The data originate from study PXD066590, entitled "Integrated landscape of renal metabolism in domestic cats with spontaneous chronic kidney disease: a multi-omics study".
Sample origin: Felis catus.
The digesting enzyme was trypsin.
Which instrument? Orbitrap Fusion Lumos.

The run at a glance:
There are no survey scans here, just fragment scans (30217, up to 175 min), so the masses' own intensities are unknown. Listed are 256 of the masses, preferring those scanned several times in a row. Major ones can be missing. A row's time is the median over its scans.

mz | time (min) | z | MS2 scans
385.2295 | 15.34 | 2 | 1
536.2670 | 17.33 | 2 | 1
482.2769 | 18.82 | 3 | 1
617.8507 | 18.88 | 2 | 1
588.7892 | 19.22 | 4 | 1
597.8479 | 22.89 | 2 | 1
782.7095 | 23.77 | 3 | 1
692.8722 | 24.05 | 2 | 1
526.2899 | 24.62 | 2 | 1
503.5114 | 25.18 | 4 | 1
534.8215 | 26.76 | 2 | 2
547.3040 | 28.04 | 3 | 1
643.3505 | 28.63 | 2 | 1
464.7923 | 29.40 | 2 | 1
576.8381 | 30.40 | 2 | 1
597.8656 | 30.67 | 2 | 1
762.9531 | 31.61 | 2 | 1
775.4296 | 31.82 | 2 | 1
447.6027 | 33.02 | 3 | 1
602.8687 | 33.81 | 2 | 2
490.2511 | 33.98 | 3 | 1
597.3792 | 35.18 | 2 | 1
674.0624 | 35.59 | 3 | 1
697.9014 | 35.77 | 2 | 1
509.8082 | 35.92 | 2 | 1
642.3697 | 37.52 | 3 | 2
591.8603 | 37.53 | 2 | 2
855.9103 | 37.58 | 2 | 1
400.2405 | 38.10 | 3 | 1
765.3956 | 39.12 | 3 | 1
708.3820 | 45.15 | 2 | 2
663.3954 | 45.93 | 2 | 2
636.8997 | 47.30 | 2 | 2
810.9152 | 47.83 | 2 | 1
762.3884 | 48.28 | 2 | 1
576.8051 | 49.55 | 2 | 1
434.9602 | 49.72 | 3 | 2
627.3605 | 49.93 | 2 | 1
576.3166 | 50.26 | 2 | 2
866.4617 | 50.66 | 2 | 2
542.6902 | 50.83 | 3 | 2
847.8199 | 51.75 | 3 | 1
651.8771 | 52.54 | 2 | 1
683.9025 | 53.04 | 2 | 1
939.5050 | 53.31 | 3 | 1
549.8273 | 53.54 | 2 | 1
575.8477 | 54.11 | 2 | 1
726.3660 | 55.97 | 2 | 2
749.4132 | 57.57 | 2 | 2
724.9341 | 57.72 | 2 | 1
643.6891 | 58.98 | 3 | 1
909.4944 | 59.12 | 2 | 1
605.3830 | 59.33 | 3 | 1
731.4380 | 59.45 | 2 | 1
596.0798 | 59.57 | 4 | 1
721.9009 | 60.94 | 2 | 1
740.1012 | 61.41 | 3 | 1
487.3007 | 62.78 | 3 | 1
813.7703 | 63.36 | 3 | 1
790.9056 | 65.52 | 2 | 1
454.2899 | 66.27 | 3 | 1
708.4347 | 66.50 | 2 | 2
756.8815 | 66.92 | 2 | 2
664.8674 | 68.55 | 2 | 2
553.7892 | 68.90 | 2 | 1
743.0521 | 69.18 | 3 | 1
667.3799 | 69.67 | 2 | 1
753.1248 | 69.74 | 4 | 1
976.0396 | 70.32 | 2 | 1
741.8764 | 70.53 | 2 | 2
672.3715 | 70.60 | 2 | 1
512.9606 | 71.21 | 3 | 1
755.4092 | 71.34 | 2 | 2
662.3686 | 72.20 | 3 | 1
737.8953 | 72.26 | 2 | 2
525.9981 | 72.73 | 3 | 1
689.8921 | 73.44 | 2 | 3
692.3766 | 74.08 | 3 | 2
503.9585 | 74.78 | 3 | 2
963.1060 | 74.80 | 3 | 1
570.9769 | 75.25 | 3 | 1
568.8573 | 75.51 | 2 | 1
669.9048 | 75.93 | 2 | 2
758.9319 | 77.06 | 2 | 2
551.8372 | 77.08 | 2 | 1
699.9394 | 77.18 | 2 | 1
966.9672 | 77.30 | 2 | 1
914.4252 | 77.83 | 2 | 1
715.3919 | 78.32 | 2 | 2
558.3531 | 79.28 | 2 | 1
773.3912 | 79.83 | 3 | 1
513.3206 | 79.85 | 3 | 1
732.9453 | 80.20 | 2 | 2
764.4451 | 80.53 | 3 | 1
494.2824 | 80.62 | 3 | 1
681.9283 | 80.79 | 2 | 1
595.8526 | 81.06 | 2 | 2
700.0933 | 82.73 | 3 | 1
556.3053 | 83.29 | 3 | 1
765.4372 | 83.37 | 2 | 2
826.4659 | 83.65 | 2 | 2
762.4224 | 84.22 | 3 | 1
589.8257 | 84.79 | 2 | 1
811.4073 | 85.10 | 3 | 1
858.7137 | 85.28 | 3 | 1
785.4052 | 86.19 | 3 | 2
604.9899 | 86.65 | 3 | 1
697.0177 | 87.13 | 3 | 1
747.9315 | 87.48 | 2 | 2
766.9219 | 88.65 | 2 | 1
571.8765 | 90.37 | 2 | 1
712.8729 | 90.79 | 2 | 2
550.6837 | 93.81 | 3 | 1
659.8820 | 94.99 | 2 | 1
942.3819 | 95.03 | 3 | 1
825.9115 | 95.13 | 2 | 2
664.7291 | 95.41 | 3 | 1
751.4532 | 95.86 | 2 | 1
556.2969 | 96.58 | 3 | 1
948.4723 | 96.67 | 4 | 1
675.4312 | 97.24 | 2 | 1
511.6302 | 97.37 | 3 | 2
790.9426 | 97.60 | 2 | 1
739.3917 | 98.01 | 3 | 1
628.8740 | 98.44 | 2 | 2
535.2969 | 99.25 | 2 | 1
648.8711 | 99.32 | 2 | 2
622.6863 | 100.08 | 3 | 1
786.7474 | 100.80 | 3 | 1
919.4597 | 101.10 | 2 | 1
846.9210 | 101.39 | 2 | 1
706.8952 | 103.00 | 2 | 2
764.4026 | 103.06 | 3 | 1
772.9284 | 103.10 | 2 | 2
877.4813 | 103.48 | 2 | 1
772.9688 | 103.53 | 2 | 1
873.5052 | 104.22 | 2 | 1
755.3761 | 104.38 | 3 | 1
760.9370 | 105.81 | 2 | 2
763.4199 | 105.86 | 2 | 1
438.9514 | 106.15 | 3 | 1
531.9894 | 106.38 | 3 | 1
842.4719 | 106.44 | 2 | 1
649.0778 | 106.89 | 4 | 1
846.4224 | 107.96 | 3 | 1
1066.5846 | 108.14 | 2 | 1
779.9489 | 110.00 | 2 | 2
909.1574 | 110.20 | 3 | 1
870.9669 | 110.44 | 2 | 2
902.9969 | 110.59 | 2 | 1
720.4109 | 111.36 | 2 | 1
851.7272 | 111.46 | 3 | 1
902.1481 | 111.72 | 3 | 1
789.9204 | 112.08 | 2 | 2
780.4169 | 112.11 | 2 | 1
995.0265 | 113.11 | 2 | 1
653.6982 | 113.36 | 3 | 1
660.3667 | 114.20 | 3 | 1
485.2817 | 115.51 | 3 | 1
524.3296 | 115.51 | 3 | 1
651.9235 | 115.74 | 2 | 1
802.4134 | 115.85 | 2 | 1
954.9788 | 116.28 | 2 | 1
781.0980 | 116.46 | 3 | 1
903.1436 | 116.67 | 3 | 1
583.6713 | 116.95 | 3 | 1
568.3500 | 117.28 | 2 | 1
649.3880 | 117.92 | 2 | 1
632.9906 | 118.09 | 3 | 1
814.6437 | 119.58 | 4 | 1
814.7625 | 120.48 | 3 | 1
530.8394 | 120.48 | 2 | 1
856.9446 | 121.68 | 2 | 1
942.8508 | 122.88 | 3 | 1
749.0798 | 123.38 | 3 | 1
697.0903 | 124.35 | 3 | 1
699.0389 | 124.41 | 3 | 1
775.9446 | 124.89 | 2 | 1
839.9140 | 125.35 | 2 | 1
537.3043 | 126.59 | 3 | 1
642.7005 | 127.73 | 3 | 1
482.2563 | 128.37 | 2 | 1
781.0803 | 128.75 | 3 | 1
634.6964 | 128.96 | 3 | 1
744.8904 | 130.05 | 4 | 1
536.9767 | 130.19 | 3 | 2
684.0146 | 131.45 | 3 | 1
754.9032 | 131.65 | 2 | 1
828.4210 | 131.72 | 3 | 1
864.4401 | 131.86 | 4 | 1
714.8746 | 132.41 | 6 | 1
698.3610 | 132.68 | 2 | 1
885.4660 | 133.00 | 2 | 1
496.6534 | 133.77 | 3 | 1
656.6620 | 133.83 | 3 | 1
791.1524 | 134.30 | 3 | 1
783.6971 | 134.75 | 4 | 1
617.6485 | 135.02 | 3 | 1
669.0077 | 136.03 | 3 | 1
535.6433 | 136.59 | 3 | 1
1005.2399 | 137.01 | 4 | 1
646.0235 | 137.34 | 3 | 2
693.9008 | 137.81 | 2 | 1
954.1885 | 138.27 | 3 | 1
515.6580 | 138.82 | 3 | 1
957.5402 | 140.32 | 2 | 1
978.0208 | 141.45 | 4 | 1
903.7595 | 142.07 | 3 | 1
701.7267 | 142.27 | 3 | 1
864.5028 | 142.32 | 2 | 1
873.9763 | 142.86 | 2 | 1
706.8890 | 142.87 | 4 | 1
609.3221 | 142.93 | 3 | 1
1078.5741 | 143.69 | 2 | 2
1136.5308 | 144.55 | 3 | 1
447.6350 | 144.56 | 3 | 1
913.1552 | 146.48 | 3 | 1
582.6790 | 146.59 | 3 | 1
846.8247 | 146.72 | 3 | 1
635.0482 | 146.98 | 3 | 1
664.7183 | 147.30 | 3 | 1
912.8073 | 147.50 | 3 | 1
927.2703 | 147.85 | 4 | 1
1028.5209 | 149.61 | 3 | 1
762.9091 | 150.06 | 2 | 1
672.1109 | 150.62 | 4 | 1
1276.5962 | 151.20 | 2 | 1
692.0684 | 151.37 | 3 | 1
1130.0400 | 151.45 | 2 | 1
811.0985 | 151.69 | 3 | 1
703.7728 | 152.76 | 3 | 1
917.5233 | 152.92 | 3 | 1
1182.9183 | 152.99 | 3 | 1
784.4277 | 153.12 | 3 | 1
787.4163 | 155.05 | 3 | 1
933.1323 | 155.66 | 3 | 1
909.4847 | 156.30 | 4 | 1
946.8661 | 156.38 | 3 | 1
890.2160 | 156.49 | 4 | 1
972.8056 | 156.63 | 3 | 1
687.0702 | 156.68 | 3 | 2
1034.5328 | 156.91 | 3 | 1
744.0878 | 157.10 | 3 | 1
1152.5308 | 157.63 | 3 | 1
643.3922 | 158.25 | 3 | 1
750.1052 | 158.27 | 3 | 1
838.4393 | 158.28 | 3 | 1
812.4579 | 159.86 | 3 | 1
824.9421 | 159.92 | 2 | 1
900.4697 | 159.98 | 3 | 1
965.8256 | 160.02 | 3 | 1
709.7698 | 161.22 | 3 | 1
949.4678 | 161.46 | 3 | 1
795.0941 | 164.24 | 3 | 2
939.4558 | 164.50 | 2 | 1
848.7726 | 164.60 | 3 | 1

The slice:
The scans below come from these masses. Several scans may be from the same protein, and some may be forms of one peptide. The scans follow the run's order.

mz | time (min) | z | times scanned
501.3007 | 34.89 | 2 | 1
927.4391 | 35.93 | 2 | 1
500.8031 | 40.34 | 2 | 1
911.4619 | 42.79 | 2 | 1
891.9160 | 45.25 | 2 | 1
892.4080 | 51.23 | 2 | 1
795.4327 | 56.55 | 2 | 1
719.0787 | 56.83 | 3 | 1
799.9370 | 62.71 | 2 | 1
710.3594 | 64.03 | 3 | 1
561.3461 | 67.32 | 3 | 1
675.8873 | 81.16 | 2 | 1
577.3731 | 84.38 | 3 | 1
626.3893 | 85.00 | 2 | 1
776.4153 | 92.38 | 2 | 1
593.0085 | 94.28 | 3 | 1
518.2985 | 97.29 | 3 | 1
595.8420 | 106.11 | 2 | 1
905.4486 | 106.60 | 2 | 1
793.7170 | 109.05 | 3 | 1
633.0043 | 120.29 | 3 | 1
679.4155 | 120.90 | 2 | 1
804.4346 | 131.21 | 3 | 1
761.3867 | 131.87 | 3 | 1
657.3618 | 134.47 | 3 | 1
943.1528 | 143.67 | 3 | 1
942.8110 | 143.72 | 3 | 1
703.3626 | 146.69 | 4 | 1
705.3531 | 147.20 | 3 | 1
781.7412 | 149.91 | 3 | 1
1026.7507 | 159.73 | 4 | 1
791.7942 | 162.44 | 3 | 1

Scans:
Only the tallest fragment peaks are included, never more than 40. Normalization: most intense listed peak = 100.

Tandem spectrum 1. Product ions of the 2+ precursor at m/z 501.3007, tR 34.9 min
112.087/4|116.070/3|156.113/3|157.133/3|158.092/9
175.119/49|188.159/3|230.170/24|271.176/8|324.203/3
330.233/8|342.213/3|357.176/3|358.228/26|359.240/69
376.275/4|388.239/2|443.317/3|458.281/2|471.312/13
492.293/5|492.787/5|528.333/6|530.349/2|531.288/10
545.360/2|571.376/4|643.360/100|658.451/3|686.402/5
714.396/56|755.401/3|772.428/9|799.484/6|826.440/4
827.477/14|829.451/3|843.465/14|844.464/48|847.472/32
Leading candidate: [+229.1629]-QIGDALR
Posterior probability: 0.95
Marked peaks:
112.087,immonium R-NH3
158.092,y1-NH3
175.119,y1
230.170,cleaved tag
271.176,y2-NH3
330.233,a1
342.213,y3-NH3
357.176,int IGDA
358.228,b1
359.240,y3
443.317,a2
471.312,b2
492.293,precursor-H2O++
492.787,precursor-NH3++
528.333,b3
531.288,y5
643.360,b4
686.402,a5
714.396,b5
799.484,a6
827.477,b6

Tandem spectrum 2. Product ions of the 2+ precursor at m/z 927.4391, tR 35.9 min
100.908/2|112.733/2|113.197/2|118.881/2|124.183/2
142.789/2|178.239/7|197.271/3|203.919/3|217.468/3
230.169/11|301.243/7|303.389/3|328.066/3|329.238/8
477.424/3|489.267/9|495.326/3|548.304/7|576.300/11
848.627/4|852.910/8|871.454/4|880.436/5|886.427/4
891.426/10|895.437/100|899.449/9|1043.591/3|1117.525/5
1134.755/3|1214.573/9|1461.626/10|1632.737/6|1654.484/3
Leading candidate: [+229.1629]-VC[+57.0215]SPPEPYAM[+15.9949]QSSR
Posterior probability: 0.90
Marked peaks:
230.169,cleaved tag
301.243,a1
329.238,b1
489.267,b2
548.304,a3
576.300,b3
871.454,a6
891.426,y8-CH4SO
895.437,precursor-CH4SO++
899.449,b6
1117.525,y10-CH4SO
1214.573,y11-CH4SO

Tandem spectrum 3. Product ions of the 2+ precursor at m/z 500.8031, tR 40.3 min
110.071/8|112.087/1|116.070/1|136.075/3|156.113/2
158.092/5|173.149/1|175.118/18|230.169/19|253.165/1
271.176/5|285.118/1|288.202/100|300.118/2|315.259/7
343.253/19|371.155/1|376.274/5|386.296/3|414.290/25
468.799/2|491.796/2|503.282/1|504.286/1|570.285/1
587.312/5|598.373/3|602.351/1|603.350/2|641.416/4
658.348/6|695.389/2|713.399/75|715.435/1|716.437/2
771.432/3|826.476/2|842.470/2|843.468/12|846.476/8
Leading candidate: [+229.1629]-LAPSDLR
Posterior probability: 0.95
Marked peaks:
112.087,immonium R-NH3
158.092,y1-NH3
175.118,y1
230.169,cleaved tag
271.176,y2-NH3
288.202,y2
300.118,int PSD
315.259,a1
343.253,b1
371.155,int APSD
386.296,a2
414.290,b2
491.796,precursor-H2O++
570.285,y5-NH3
587.312,y5
598.373,b4
658.348,y6
695.389,b5-H2O
713.399,b5
826.476,b6

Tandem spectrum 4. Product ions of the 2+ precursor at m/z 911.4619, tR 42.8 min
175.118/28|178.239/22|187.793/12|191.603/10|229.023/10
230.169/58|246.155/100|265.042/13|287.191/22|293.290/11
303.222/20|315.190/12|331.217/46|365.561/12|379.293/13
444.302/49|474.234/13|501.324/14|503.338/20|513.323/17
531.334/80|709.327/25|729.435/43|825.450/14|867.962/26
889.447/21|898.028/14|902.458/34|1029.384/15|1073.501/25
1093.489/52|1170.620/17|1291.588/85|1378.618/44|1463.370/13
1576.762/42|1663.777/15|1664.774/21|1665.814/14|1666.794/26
Leading candidate: [+229.1629]-TLSPTPSAEGYQDAR
Posterior probability: 0.99
Marked peaks:
175.118,y1
230.169,cleaved tag
246.155,y2
303.222,a1
331.217,b1
444.302,b2
503.338,a3
513.323,b3-H2O
531.334,b3
709.327,y6
729.435,b5
902.458,precursor-H2O++
1093.489,y10
1170.620,b10
1291.588,y12
1378.618,y13
1576.762,b13

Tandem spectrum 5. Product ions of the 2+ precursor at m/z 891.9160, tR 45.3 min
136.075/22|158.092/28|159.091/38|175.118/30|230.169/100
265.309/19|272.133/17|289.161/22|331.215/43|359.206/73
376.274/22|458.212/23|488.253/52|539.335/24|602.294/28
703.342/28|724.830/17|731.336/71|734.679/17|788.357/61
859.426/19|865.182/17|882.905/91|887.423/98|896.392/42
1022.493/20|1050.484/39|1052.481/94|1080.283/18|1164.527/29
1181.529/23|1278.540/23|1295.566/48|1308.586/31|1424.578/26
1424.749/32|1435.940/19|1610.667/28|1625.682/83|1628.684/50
Leading candidate: [+229.1629]-EENEGVYNGSWGGR
Posterior probability: 0.99
Marked peaks:
136.075,immonium Y
158.092,y1-NH3
159.091,immonium W
175.118,y1
230.169,cleaved tag
272.133,y3-NH3
289.161,y3
331.215,a1
359.206,b1
458.212,y4-NH3
488.253,b2
602.294,b3
703.342,a4
731.336,b4
788.357,b5
859.426,a6
882.905,precursor-H2O++
887.423,b6
896.392,y8
1022.493,a7
1050.484,b7
1052.481,y10
1164.527,b8
1181.529,y11
1278.540,y12-NH3
1295.566,y12
1308.586,b10

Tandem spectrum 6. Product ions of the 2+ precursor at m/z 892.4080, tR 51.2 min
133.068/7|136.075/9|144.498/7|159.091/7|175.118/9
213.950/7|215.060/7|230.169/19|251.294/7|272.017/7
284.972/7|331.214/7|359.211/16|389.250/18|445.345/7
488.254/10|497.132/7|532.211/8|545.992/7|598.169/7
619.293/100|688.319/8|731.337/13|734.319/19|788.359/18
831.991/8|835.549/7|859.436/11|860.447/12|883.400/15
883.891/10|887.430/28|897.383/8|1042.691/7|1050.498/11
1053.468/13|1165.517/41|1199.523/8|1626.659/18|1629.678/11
Compared with scan 5, this peptide measures about 0.98 Da heavier. Recurring here: that scan's b1, b2, b4, b5, b6, b7 and y1. Shifted by that mass: that scan's b8 to 1165.517, y8 to 897.383, y10 to 1053.468.
Leading candidate: [+229.1629]-EENEGVYN[+0.9840]GSWGGR
Posterior probability: 0.99
Marked peaks:
136.075,immonium Y
159.091,immonium W
175.118,y1
230.169,cleaved tag
331.214,a1
359.211,b1
488.254,b2
619.293,y6
731.337,b4
734.319,y7
788.359,b5
859.436,a6
883.400,precursor-H2O++
883.891,precursor-NH3++
887.430,b6
897.383,y8
1050.498,b7
1053.468,y10
1165.517,b8

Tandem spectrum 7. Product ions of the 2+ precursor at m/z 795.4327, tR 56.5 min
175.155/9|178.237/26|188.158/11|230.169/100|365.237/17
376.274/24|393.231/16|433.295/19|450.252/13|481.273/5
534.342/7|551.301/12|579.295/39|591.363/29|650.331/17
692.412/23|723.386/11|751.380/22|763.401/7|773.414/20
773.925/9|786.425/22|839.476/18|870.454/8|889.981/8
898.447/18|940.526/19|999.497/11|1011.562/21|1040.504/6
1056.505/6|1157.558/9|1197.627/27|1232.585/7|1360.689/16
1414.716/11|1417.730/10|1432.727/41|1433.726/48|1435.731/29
Leading candidate: [+229.1629]-YGEATFTGTGK[+229.1629]
Posterior probability: 0.99
Marked peaks:
230.169,cleaved tag
365.237,a1
376.274,y1
393.231,b1
433.295,y2
450.252,b2
534.342,y3
551.301,a3
579.295,b3
591.363,y4
650.331,b4
692.412,y5
723.386,a5
751.380,b5
786.425,precursor-H2O++
839.476,y6
870.454,a6
898.447,b6
940.526,y7
999.497,b7
1011.562,y8
1056.505,b8
1157.558,b9
1197.627,y10

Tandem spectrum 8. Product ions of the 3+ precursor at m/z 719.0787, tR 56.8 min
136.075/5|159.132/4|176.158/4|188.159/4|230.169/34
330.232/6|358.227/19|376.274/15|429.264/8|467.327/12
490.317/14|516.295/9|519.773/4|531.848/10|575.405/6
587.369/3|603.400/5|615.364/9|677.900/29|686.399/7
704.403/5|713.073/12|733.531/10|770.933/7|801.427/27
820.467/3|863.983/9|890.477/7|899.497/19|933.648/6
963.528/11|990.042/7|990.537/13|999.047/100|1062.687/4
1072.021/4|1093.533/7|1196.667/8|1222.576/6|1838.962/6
Leading candidate: [+229.1629]-QASVADYEETVK[+229.1629]K[+229.1629]
Posterior probability: 0.99
Marked peaks:
136.075,immonium Y
230.169,cleaved tag
330.232,a1
358.227,b1
376.274,y1
429.264,b2
467.327,y4++
516.295,b3
531.848,y5++
587.369,y6-H2O++
615.364,b4
677.900,y7++
686.399,b5
713.073,precursor-H2O+++
733.531,y2
770.933,y9++
801.427,b6
820.467,y10++
863.983,y11++
890.477,b12++
899.497,y12++
933.648,y4
1062.687,y5
1093.533,b8
1222.576,b9

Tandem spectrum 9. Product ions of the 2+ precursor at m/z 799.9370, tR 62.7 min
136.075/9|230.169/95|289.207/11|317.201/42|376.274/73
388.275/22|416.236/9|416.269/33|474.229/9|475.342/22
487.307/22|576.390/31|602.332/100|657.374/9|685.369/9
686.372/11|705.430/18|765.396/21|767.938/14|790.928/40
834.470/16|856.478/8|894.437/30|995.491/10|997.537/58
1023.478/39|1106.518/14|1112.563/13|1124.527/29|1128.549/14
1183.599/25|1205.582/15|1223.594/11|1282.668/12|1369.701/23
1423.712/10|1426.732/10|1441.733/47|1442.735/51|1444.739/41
Leading candidate: [+229.1629]-SVADYEETVK[+229.1629]
Posterior probability: 0.99
Marked peaks:
136.075,immonium Y
230.169,cleaved tag
289.207,a1
317.201,b1
376.274,y1
388.275,a2
416.269,b2
475.342,y2
487.307,b3
576.390,y3
602.332,b4
705.430,y4
765.396,b5
790.928,precursor-H2O++
834.470,y5
894.437,b6
995.491,a7
997.537,y6
1023.478,b7
1106.518,b8-H2O
1112.563,y7
1124.527,b8
1183.599,y8
1205.582,b9-H2O
1223.594,b9
1282.668,y9

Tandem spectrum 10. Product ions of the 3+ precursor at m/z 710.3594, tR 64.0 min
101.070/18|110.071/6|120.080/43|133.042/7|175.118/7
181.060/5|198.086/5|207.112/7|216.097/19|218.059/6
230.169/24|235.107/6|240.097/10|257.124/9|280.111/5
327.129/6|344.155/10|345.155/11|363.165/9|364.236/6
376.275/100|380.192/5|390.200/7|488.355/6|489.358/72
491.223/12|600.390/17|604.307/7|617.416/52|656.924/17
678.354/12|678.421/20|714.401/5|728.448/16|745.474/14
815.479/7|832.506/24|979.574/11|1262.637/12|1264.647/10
Leading candidate: FSQQLNSQGC[+57.0215]FSQQIK[+229.1629]
Posterior probability: 0.99
Marked peaks:
101.070,immonium Q
120.080,immonium F
133.042,immonium C(cam)
198.086,int SQ-H2O
207.112,a2
216.097,int SQ
218.059,int GC[+57.0215]
230.169,cleaved tag
235.107,b2
257.124,int QQ
344.155,int SQQ
345.155,b3-H2O
363.165,b3
376.275,y1
489.358,y2
491.223,b4
600.390,y3-NH3
604.307,b5
617.416,y3
728.448,y4-NH3
745.474,y4
815.479,y5-NH3
832.506,y5
979.574,y6

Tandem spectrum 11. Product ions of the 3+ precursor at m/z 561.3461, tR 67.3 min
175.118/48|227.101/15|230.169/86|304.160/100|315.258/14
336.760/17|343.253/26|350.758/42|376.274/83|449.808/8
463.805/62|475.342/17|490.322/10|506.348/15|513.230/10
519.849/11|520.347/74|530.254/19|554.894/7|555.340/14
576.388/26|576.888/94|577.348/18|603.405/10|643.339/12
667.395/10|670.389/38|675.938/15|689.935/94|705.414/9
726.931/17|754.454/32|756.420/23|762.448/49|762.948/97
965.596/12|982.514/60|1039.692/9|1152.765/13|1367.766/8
Leading candidate: [+229.1629]-IK[+229.1629]PEILPEER
Posterior probability: 0.99
Marked peaks:
175.118,y1
227.101,int PE
230.169,cleaved tag
304.160,y2
315.258,a1
343.253,b1
350.758,b2++
463.805,b4++
513.230,y4-NH3
520.347,b5++
530.254,y4
555.340,precursor-H2O+++
576.888,b6++
643.339,y5
670.389,y9++
689.935,b8++
754.454,b9++
756.420,y6
982.514,y8
1039.692,b5
1152.765,b6

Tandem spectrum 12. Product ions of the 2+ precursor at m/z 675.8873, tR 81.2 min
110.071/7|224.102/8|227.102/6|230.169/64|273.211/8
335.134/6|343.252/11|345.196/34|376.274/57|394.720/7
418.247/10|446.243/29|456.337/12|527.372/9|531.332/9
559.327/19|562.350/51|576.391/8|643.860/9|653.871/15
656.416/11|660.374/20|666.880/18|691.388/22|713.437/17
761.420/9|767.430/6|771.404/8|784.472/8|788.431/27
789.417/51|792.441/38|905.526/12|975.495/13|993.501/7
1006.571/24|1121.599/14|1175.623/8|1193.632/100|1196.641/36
Leading candidate: [+229.1629]-DTITEWK[+229.1629]
Posterior probability: 0.99
Marked peaks:
230.169,cleaved tag
345.196,b1
376.274,y1
418.247,a2
446.243,b2
531.332,a3
559.327,b3
562.350,y2
660.374,b4
666.880,precursor-H2O++
691.388,y3
761.420,a5
771.404,b5-H2O
789.417,b5
792.441,y4
905.526,y5
975.495,b6
1006.571,y6

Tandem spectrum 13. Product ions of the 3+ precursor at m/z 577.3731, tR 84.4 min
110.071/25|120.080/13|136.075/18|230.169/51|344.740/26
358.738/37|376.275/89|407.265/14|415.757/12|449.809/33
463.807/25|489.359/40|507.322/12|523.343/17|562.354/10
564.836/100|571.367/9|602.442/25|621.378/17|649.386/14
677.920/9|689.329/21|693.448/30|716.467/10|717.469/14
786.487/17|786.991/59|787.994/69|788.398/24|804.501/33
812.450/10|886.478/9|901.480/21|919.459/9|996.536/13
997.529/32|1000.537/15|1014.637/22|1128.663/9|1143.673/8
Leading candidate: [+229.1629]-K[+229.1629]EPISDILK[+229.1629]
Posterior probability: 0.99
Marked peaks:
230.169,cleaved tag
358.738,b2++
376.275,y1
407.265,b3++
463.807,b4++
489.359,y2
507.322,b5++
564.836,b6++
571.367,precursor-H2O+++
602.442,y3
621.378,b7++
677.920,b8++
716.467,b2
717.469,y4
786.487,y5-H2O
804.501,y5
1014.637,y7
1128.663,b6
1143.673,y8

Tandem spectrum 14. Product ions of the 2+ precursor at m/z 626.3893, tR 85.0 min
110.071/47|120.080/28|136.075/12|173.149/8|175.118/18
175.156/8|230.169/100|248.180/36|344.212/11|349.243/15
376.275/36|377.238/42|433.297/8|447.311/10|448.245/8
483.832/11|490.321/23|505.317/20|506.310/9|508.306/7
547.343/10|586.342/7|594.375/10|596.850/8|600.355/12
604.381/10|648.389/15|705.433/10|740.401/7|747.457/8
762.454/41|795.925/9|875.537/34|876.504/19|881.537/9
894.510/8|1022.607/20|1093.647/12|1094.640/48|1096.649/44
Leading candidate: [+229.1629]-FLGTVEK[+229.1629]
Posterior probability: 0.99
Marked peaks:
120.080,immonium F
230.169,cleaved tag
344.212,y4-H2O++
349.243,a1
376.275,y1
377.238,b1
490.321,b2
505.317,y2
547.343,b3
604.381,y3
648.389,b4
705.433,y4
747.457,b5
762.454,y5
875.537,y6
876.504,b6

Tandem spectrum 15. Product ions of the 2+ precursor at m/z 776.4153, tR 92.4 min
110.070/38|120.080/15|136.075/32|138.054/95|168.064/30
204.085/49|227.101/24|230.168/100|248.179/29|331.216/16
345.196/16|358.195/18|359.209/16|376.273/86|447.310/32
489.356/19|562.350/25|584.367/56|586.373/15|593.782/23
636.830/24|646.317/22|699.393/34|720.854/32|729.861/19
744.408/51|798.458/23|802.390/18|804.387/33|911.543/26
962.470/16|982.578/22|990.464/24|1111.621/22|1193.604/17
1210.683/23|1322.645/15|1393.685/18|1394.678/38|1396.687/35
Leading candidate: [+229.1629]-ETGETGWWK[+229.1629]
Posterior probability: 0.99
Marked peaks:
230.168,cleaved tag
331.216,a1
359.209,b1
376.273,y1
562.350,y2
646.317,b4
804.387,b6
962.470,a7
990.464,b7
1193.604,y8

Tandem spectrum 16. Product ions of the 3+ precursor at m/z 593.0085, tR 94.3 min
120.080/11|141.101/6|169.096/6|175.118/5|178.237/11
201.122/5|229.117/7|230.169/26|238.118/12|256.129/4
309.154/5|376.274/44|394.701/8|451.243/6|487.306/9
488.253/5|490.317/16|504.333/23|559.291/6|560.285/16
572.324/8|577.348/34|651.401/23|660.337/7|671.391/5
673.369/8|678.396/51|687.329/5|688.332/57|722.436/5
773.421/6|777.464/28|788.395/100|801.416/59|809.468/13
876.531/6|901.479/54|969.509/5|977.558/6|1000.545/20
Leading candidate: [+229.1629]-SGGELDIVVTSNK[+229.1629]
Posterior probability: 0.99
Marked peaks:
201.122,int VT
229.117,int LD
230.169,cleaved tag
376.274,y1
490.317,y2
560.285,b4
577.348,y3
673.369,b5
678.396,y4
777.464,y5
788.395,b6
876.531,y6
901.479,b7
1000.545,b8
Likely interfering peptide: [+229.1629]-EEAEIPASAFQK[+229.1629] (3+, m/z 593.33): b2 488.253, y2 504.333, b3 559.291, y3 651.401, b4 688.332, y4 722.436, b5 801.416, y5 809.468, b7 969.509, y7 977.558

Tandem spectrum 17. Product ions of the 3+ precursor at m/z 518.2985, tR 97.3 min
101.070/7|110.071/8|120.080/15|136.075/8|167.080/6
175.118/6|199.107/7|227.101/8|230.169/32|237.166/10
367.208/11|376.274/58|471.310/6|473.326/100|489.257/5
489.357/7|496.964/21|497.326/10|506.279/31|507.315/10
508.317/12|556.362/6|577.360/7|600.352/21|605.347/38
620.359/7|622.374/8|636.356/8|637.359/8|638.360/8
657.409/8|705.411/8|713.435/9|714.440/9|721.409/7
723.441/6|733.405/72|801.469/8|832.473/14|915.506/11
Leading candidate: [+229.1629]-FEVQVTM[+15.9949]PK[+229.1629]
Posterior probability: 0.99
Marked peaks:
101.070,immonium Q
120.080,immonium F
230.169,cleaved tag
237.166,y2++
376.274,y1
473.326,y2
496.964,precursor-CH4SO+++
506.279,b2
556.362,y3-CH4SO
605.347,b3
620.359,y3
657.409,y4-CH4SO
705.411,a4
721.409,y4
733.405,b4
832.473,b5
915.506,b6-H2O

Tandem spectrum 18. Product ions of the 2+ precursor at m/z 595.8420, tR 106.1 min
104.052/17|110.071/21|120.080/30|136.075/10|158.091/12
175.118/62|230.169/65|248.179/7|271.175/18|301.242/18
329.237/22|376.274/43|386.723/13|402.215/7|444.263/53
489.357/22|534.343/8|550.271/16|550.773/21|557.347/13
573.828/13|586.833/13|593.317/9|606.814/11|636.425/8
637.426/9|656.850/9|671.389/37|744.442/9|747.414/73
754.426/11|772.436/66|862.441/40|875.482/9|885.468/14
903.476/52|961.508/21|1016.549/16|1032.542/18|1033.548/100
Leading candidate: [+229.1629]-VDLNTMLR
Posterior probability: 0.99
Marked peaks:
104.052,immonium M
158.091,y1-NH3
175.118,y1
230.169,cleaved tag
271.175,y2-NH3
301.242,a1
329.237,b1
402.215,y3-NH3
444.263,b2
557.347,b3
586.833,precursor-H2O++
671.389,b4
744.442,a5
747.414,y6
754.426,b5-H2O
772.436,b5
862.441,y7
875.482,a6
885.468,b6-H2O
903.476,b6

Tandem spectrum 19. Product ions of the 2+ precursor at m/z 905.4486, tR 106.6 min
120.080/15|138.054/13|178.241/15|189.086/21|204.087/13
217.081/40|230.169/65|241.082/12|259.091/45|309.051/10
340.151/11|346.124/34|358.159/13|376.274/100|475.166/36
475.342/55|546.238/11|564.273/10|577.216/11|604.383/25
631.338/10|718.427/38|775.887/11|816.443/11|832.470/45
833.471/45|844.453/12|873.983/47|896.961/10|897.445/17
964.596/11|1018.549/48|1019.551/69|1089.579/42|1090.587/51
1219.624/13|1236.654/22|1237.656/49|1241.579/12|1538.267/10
Leading candidate: SEEEVFAWNNEVK[+229.1629]
Posterior probability: 0.99
Marked peaks:
120.080,immonium F
189.086,a2
217.081,b2
230.169,cleaved tag
241.082,int EE-H2O
259.091,int EE
340.151,int EEV-H2O
346.124,b3
358.159,int EEV
376.274,y1
475.166,b4
475.342,y2
604.383,y3
718.427,y4
832.470,y5
833.471,y5 isotope
1018.549,y6
1089.579,y7
1090.587,y7 isotope
1219.624,y8-NH3
1236.654,y8

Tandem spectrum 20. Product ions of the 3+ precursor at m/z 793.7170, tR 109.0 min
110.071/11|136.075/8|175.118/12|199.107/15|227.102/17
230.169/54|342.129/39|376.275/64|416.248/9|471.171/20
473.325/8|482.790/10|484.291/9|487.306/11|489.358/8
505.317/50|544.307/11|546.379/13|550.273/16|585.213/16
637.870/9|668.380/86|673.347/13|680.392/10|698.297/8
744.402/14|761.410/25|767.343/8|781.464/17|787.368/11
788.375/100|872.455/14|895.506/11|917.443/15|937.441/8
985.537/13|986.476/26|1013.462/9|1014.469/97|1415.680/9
Leading candidate: [+229.1629]-WQEDPEPEDENLYEK[+229.1629]
Posterior probability: 0.99
Marked peaks:
136.075,immonium Y
199.107,int PE-CO
227.102,int PE
230.169,cleaved tag
342.129,int EDP
376.275,y1
416.248,b1
471.171,int EDPE
487.306,y2-H2O
505.317,y2
544.307,b2
585.213,int PEDEN
668.380,y3
673.347,b3
698.297,int PEDENL
781.464,y4
788.375,b4
895.506,y5
986.476,a6
1014.469,b6

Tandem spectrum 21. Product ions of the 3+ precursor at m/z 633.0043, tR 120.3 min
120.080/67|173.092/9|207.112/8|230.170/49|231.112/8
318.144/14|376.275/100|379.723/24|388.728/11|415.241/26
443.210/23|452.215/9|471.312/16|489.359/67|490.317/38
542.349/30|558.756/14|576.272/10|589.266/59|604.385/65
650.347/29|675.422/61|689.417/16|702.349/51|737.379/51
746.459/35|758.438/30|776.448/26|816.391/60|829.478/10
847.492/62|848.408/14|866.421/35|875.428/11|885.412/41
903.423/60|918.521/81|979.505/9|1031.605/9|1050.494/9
Leading candidate: [+229.1629]-EDDLNSFTAADLK[+229.1629]
Posterior probability: 0.99
Marked peaks:
120.080,immonium F
173.092,int TA
230.170,cleaved tag
376.275,y1
489.359,y2
589.266,b3
604.385,y3
675.422,y4
702.349,b4
746.459,y5
816.391,b5
875.428,a6
885.412,b6-H2O
903.423,b6
1050.494,b7
Likely interfering peptide: [+229.1629]-LQAFSAAIESC[+57.0215]NK[+229.1629] (3+, m/z 633.01): b2 471.312, y2 490.317, b3 542.349, y3 650.347, b4 689.417, y4 737.379, b5 776.448, y5 866.421, b7 918.521, y6 979.505, b8 1031.605

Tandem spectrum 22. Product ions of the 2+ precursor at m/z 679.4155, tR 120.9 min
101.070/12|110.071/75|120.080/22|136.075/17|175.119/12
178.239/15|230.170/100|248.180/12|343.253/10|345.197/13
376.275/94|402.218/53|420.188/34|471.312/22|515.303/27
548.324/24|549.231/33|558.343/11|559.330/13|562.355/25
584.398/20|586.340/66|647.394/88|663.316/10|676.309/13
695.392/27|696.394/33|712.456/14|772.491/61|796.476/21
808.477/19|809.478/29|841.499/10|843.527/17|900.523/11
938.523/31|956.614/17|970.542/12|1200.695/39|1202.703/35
Leading candidate: [+229.1629]-GDLAPLWK[+229.1629]
Posterior probability: 0.99
Marked peaks:
230.170,cleaved tag
376.275,y1
402.218,b2
515.303,b3
558.343,a4
562.355,y2
586.340,b4
772.491,y4
796.476,b6
843.527,y5
956.614,y6

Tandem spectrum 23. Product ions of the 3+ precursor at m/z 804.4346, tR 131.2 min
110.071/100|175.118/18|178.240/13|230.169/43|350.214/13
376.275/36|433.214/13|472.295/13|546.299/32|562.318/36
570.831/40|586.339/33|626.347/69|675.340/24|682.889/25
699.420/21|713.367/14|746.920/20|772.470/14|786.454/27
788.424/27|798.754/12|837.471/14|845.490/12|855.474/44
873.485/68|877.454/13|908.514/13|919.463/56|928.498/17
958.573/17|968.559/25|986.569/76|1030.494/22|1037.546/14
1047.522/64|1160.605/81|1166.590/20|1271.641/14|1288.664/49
Leading candidate: [+229.1629]-IENISSLHQLQMLELGSNR
Posterior probability: 0.99
Marked peaks:
110.071,immonium H
175.118,y1
230.169,cleaved tag
433.214,y4
472.295,b2
546.299,y5
562.318,b8++
586.339,b3
626.347,b9++
675.340,y6
682.889,b10++
699.420,b4
713.367,y12++
746.920,b11++
786.454,b5
788.424,y7
798.754,precursor-NH3+++
845.490,a6
855.474,b6-H2O
873.485,b6
919.463,y8
958.573,a7
968.559,b7-H2O
986.569,b7
1030.494,y9-NH3
1047.522,y9
1160.605,y10
1271.641,y11-NH3
1288.664,y11

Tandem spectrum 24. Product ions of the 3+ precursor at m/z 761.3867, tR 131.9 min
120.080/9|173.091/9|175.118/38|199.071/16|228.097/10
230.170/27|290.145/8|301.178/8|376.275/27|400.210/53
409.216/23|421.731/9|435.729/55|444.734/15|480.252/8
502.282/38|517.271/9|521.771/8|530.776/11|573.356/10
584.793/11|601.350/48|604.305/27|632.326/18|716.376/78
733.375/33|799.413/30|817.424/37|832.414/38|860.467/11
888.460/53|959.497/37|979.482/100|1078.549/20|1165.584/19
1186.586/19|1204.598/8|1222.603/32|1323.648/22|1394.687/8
Leading candidate: [+229.1629]-GTGGVDTAATGSVFDISNLDR
Posterior probability: 0.99
Marked peaks:
120.080,immonium F
173.091,int TA
175.118,y1
230.170,cleaved tag
290.145,y2
502.282,b4
517.271,y4
530.776,y9-H2O++
573.356,a5
601.350,b5
604.305,y5
716.376,b6
799.413,b7-H2O
817.424,b7
832.414,y7
860.467,a8
888.460,b8
959.497,b9
979.482,y8
1078.549,y9
1165.584,y10
1186.586,b12-H2O
1204.598,b12
1222.603,y11
1323.648,y12
1394.687,y13

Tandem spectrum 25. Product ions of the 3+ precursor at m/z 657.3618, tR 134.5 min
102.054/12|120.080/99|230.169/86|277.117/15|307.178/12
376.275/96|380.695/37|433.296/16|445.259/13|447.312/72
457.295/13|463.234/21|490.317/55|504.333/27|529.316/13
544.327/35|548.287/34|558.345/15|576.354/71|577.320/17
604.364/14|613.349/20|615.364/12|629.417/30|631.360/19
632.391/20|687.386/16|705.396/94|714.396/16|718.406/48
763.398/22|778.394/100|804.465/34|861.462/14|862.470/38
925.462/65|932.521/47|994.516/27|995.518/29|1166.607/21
Leading candidate: [+229.1629]-QSVSM[+15.9949]FLGAVEEAK[+229.1629]
Posterior probability: 0.99
Marked peaks:
102.054,immonium E
120.080,immonium F
230.169,cleaved tag
376.275,y1
445.259,b2
447.312,y2
544.327,b3
558.345,y3-H2O
576.354,y3
613.349,b4-H2O
631.360,b4
687.386,y4-H2O
705.396,y4
714.396,b5-CH4SO
778.394,b5
804.465,y5
861.462,b6-CH4SO
925.462,b6
932.521,y7
1166.607,b9

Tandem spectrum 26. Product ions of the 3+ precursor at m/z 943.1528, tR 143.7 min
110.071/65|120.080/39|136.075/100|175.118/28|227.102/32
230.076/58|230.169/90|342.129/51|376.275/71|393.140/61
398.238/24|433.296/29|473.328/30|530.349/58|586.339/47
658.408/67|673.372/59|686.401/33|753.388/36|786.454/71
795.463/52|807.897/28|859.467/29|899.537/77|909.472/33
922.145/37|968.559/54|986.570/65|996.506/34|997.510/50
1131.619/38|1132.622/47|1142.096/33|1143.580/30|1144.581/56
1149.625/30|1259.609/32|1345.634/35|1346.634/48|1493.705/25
Leading candidate: [+229.1629]-NLESLLSYPEDFAC[+57.0215]VHQAM[+15.9949]K[+229.1629] via the M+1 peak
Posterior probability: 0.80
Alternative assignments: anything else 0.20
Marked peaks:
110.071,immonium H
120.080,immonium F
136.075,immonium Y
227.102,int PE
230.169,cleaved tag
342.129,int PED
376.275,y1
530.349,y3-CH4SO
586.339,b3
658.408,y4-CH4SO
673.372,b4
786.454,b5
795.463,y5-CH4SO
859.467,y5
899.537,b6
968.559,b7-H2O
986.570,b7
1131.619,b8-H2O
1132.622,b8-H2O isotope
1149.625,b8

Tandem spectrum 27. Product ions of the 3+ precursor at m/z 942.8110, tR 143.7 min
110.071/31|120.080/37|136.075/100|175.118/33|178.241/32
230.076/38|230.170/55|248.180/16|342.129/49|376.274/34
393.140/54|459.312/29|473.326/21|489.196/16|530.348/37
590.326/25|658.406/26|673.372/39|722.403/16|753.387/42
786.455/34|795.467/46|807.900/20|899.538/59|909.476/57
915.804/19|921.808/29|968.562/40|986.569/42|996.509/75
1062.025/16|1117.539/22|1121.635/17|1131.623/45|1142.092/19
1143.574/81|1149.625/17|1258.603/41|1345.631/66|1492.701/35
Leading candidate: [+229.1629]-NLESLLSYPEDFAC[+57.0215]VHQAM[+15.9949]K[+229.1629]
Posterior probability: 0.90
Marked peaks:
110.071,immonium H
120.080,immonium F
136.075,immonium Y
230.170,cleaved tag
342.129,int PED
376.274,y1
459.312,y2-CH4SO
489.196,int PEDF
530.348,y3-CH4SO
658.406,y4-CH4SO
673.372,b4
722.403,y4
786.455,b5
795.467,y5-CH4SO
899.538,b6
968.562,b7-H2O
986.569,b7
1121.635,a8
1131.623,b8-H2O
1149.625,b8

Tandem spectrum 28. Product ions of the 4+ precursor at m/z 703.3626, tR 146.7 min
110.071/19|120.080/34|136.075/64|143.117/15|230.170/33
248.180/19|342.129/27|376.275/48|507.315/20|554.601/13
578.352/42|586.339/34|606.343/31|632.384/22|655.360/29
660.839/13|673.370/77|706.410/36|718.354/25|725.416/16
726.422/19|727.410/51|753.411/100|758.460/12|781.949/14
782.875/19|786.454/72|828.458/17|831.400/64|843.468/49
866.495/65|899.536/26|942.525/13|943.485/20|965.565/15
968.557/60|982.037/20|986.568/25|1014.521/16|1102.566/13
Against scan 27, this peptide measures about 15.99 Da lighter. Shared peaks include scan 27's b4, b5, b6, b7 and y1. Moved by the same mass: scan 27's y4 to 706.410.
Leading candidate: [+229.1629]-NLESLLSYPEDFAC[+57.0215]VHQAMK[+229.1629]
Posterior probability: 0.99
Marked peaks:
110.071,immonium H
120.080,immonium F
136.075,immonium Y
230.170,cleaved tag
342.129,int PED
376.275,y1
507.315,y2
554.601,y12+++
578.352,y3
586.339,b3
655.360,b4-H2O
660.839,y9++
673.370,b4
706.410,y4
718.354,y10++
758.460,a5
782.875,y11++
786.454,b5
831.400,y12++
843.468,y5
899.536,b6
968.557,b7-H2O
986.568,b7
1102.566,y7
Likely interfering peptide: [+229.1629]-AFTGFIVEADTPGVQIGR (3+, m/z 703.05): b4 606.343, y7 726.422, b5 753.411, b6 866.495, b7 965.565

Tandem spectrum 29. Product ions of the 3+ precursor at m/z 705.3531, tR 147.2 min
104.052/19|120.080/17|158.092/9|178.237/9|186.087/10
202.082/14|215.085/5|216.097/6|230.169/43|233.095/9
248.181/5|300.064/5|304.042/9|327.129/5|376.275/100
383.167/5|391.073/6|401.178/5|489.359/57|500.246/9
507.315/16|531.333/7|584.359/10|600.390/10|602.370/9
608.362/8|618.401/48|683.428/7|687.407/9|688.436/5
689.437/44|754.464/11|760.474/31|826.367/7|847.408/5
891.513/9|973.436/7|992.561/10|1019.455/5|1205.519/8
Leading candidate: NATNVEQSFMTMAAEIK[+229.1629]
Posterior probability: 0.99
Marked peaks:
104.052,immonium M
120.080,immonium F
158.092,a2
186.087,b2
215.085,int MT-H2O
216.097,int TN
230.169,cleaved tag
233.095,int MT
376.275,y1
383.167,b4-H2O
401.178,b4
489.359,y2
500.246,b5
600.390,y3-H2O
618.401,y3
689.437,y4
760.474,y5
826.367,b8-H2O
891.513,y6
973.436,b9-H2O
992.561,y7
1205.519,b11-H2O

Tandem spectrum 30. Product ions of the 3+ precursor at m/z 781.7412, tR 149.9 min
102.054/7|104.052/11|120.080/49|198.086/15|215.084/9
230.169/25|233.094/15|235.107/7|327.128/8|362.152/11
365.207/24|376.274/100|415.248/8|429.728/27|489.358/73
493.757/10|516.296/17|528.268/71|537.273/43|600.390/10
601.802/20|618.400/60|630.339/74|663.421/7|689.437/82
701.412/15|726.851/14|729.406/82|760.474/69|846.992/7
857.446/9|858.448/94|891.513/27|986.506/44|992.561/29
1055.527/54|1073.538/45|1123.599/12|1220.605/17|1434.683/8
Compared with scan 29, this peptide measures about 229.16 Da heavier. The peaks in common include scan 29's y1, y2, y3, y4, y5, y6 and y7. Shifted by that mass: scan 29's b2 to 415.248, b4 to 630.339, b5 to 729.406.
Leading candidate: [+229.1629]-NATNVEQSFMTMAAEIK[+229.1629]
Posterior probability: 0.99
Marked peaks:
102.054,immonium E
104.052,immonium M
120.080,immonium F
215.084,int MT-H2O
230.169,cleaved tag
233.094,int MT
235.107,int SF
376.274,y1
415.248,b2
489.358,y2
516.296,b3
600.390,y3-H2O
618.400,y3
630.339,b4
689.437,y4
701.412,a5
729.406,b5
760.474,y5
857.446,y13++
858.448,b6
891.513,y6
986.506,b7
992.561,y7
1055.527,b8-H2O
1073.538,b8
1123.599,y8
1220.605,b9
1434.683,b11-H2O

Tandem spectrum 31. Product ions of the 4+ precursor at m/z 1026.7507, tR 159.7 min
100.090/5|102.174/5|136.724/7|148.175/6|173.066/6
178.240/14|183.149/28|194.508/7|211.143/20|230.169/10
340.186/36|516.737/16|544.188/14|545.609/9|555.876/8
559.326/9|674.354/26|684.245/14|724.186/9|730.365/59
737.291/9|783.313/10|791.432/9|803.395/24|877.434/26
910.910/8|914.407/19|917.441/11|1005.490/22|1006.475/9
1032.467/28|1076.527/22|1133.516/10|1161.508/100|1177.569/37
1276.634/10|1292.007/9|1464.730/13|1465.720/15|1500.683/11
Leading candidate: [+229.1629]-VTEDENDEPIEIPSEDDGTVLLSTVTAQFPGAC[+57.0215]GLR
Posterior probability: 0.90
Marked peaks:
183.149,int PI-CO
211.143,int PI
230.169,cleaved tag
340.186,int EPI
544.188,int PSEDD
559.326,b3
674.354,b4
730.365,y7
803.395,b5
877.434,y8
917.441,b6
1005.490,y9
1032.467,b7
1076.527,y10
1133.516,a8
1161.508,b8
1177.569,y11
1276.634,y12
1464.730,y14
1500.683,b11

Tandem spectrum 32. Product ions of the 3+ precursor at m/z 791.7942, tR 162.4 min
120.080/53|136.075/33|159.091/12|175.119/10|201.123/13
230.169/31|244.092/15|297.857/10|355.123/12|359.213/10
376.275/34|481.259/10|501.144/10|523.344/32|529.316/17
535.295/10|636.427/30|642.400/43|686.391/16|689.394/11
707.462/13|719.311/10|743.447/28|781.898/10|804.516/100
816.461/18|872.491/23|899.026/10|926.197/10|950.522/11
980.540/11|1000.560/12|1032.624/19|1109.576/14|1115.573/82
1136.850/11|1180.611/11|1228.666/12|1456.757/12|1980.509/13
Leading candidate: [+229.1629]-ELGLTEQDIIDLPALFK[+229.1629]
Posterior probability: 0.99
Marked peaks:
120.080,immonium F
230.169,cleaved tag
244.092,int QD
359.213,b1
376.275,y1
523.344,y2
529.316,b3
636.427,y3
642.400,b4
707.462,y4
743.447,b5
804.516,y5
872.491,b6
1032.624,y7
1115.573,b8
1228.666,b9
1456.757,b11

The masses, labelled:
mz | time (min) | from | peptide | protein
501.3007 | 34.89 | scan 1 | [+229.1629]-QIGDALR | ALDH7A1
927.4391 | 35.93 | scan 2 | [+229.1629]-VC[+57.0215]SPPEPYAM[+15.9949]QSSR | A2M
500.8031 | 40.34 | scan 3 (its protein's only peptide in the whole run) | [+229.1629]-LAPSDLR | NUDT14 (rests on one peptide)
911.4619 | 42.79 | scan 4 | [+229.1629]-TLSPTPSAEGYQDAR | ABLIM1
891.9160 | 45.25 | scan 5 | [+229.1629]-EENEGVYNGSWGGR | ALDH7A1
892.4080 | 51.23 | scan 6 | [+229.1629]-EENEGVYN[+0.9840]GSWGGR | ALDH7A1
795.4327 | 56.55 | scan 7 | [+229.1629]-YGEATFTGTGK[+229.1629] | A2M
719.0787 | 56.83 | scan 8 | [+229.1629]-QASVADYEETVK[+229.1629]K[+229.1629] | ALDH7A1
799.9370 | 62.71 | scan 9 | [+229.1629]-SVADYEETVK[+229.1629] | ALDH7A1
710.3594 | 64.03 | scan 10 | FSQQLNSQGC[+57.0215]FSQQIK[+229.1629] | A2M
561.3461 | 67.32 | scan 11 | [+229.1629]-IK[+229.1629]PEILPEER | CSDE1
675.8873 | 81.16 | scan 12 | [+229.1629]-DTITEWK[+229.1629] | A2M
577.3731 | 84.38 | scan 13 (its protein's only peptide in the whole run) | [+229.1629]-K[+229.1629]EPISDILK[+229.1629] | ENPP1 (rests on one peptide)
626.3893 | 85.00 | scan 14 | [+229.1629]-FLGTVEK[+229.1629] | CSDE1
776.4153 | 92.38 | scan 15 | [+229.1629]-ETGETGWWK[+229.1629] | CD2AP
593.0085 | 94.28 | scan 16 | [+229.1629]-SGGELDIVVTSNK[+229.1629] | PRRC1
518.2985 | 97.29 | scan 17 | [+229.1629]-FEVQVTM[+15.9949]PK[+229.1629] | A2M
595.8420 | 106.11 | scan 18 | [+229.1629]-VDLNTMLR | Ig-like domain-containing protein (A0ABI7Z5P2)
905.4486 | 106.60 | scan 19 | SEEEVFAWNNEVK[+229.1629] | ALDH7A1
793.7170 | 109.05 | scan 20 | [+229.1629]-WQEDPEPEDENLYEK[+229.1629] | NDUFB11
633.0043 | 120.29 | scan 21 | [+229.1629]-EDDLNSFTAADLK[+229.1629] | LTA4H
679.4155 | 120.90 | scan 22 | [+229.1629]-GDLAPLWK[+229.1629] | UPF1
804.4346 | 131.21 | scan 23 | [+229.1629]-IENISSLHQLQMLELGSNR | PPP1R7
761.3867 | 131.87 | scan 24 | [+229.1629]-GTGGVDTAATGSVFDISNLDR | CKMT1B
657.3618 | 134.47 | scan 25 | [+229.1629]-QSVSM[+15.9949]FLGAVEEAK[+229.1629] | ALDH7A1
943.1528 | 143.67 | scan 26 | [+229.1629]-NLESLLSYPEDFAC[+57.0215]VHQAM[+15.9949]K[+229.1629] via the M+1 peak (uncertain) | SERPING1, if the peptide is right
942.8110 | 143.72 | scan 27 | [+229.1629]-NLESLLSYPEDFAC[+57.0215]VHQAM[+15.9949]K[+229.1629] | SERPING1
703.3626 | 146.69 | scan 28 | [+229.1629]-NLESLLSYPEDFAC[+57.0215]VHQAMK[+229.1629] | SERPING1
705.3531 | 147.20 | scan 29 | NATNVEQSFMTMAAEIK[+229.1629] | RAB1A
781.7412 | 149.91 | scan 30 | [+229.1629]-NATNVEQSFMTMAAEIK[+229.1629] | RAB1A
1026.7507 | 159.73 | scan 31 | [+229.1629]-VTEDENDEPIEIPSEDDGTVLLSTVTAQFPGAC[+57.0215]GLR | TARDBP
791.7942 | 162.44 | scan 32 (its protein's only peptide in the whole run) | [+229.1629]-ELGLTEQDIIDLPALFK[+229.1629] | PADI2 (rests on one peptide)

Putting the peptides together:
- Scans 1, 5, 6, 8, 9, 19 and 25: 6 peptides of aldehyde dehydrogenase (NAD(+)) (ALDH7A1, A0ABI7ZXA3). These scans cover residues 124-137, 157-169, 191-197, 451-464 and 515-527 of its 614 residues.
- Scans 2, 7, 10, 12 and 17: 5 peptides of Alpha-2-macroglobulin (A2M, A0ABI7YCN6). These scans cover residues 218-226, 279-294, 679-692, 752-758 and 1254-1264 of its 1464 residues.
- Scans 11 and 14: 2 peptides of Cold shock domain containing E1 (CSDE1, A0ABI7YGP8). These scans cover residues 105-114 and 443-449 of its 813 residues.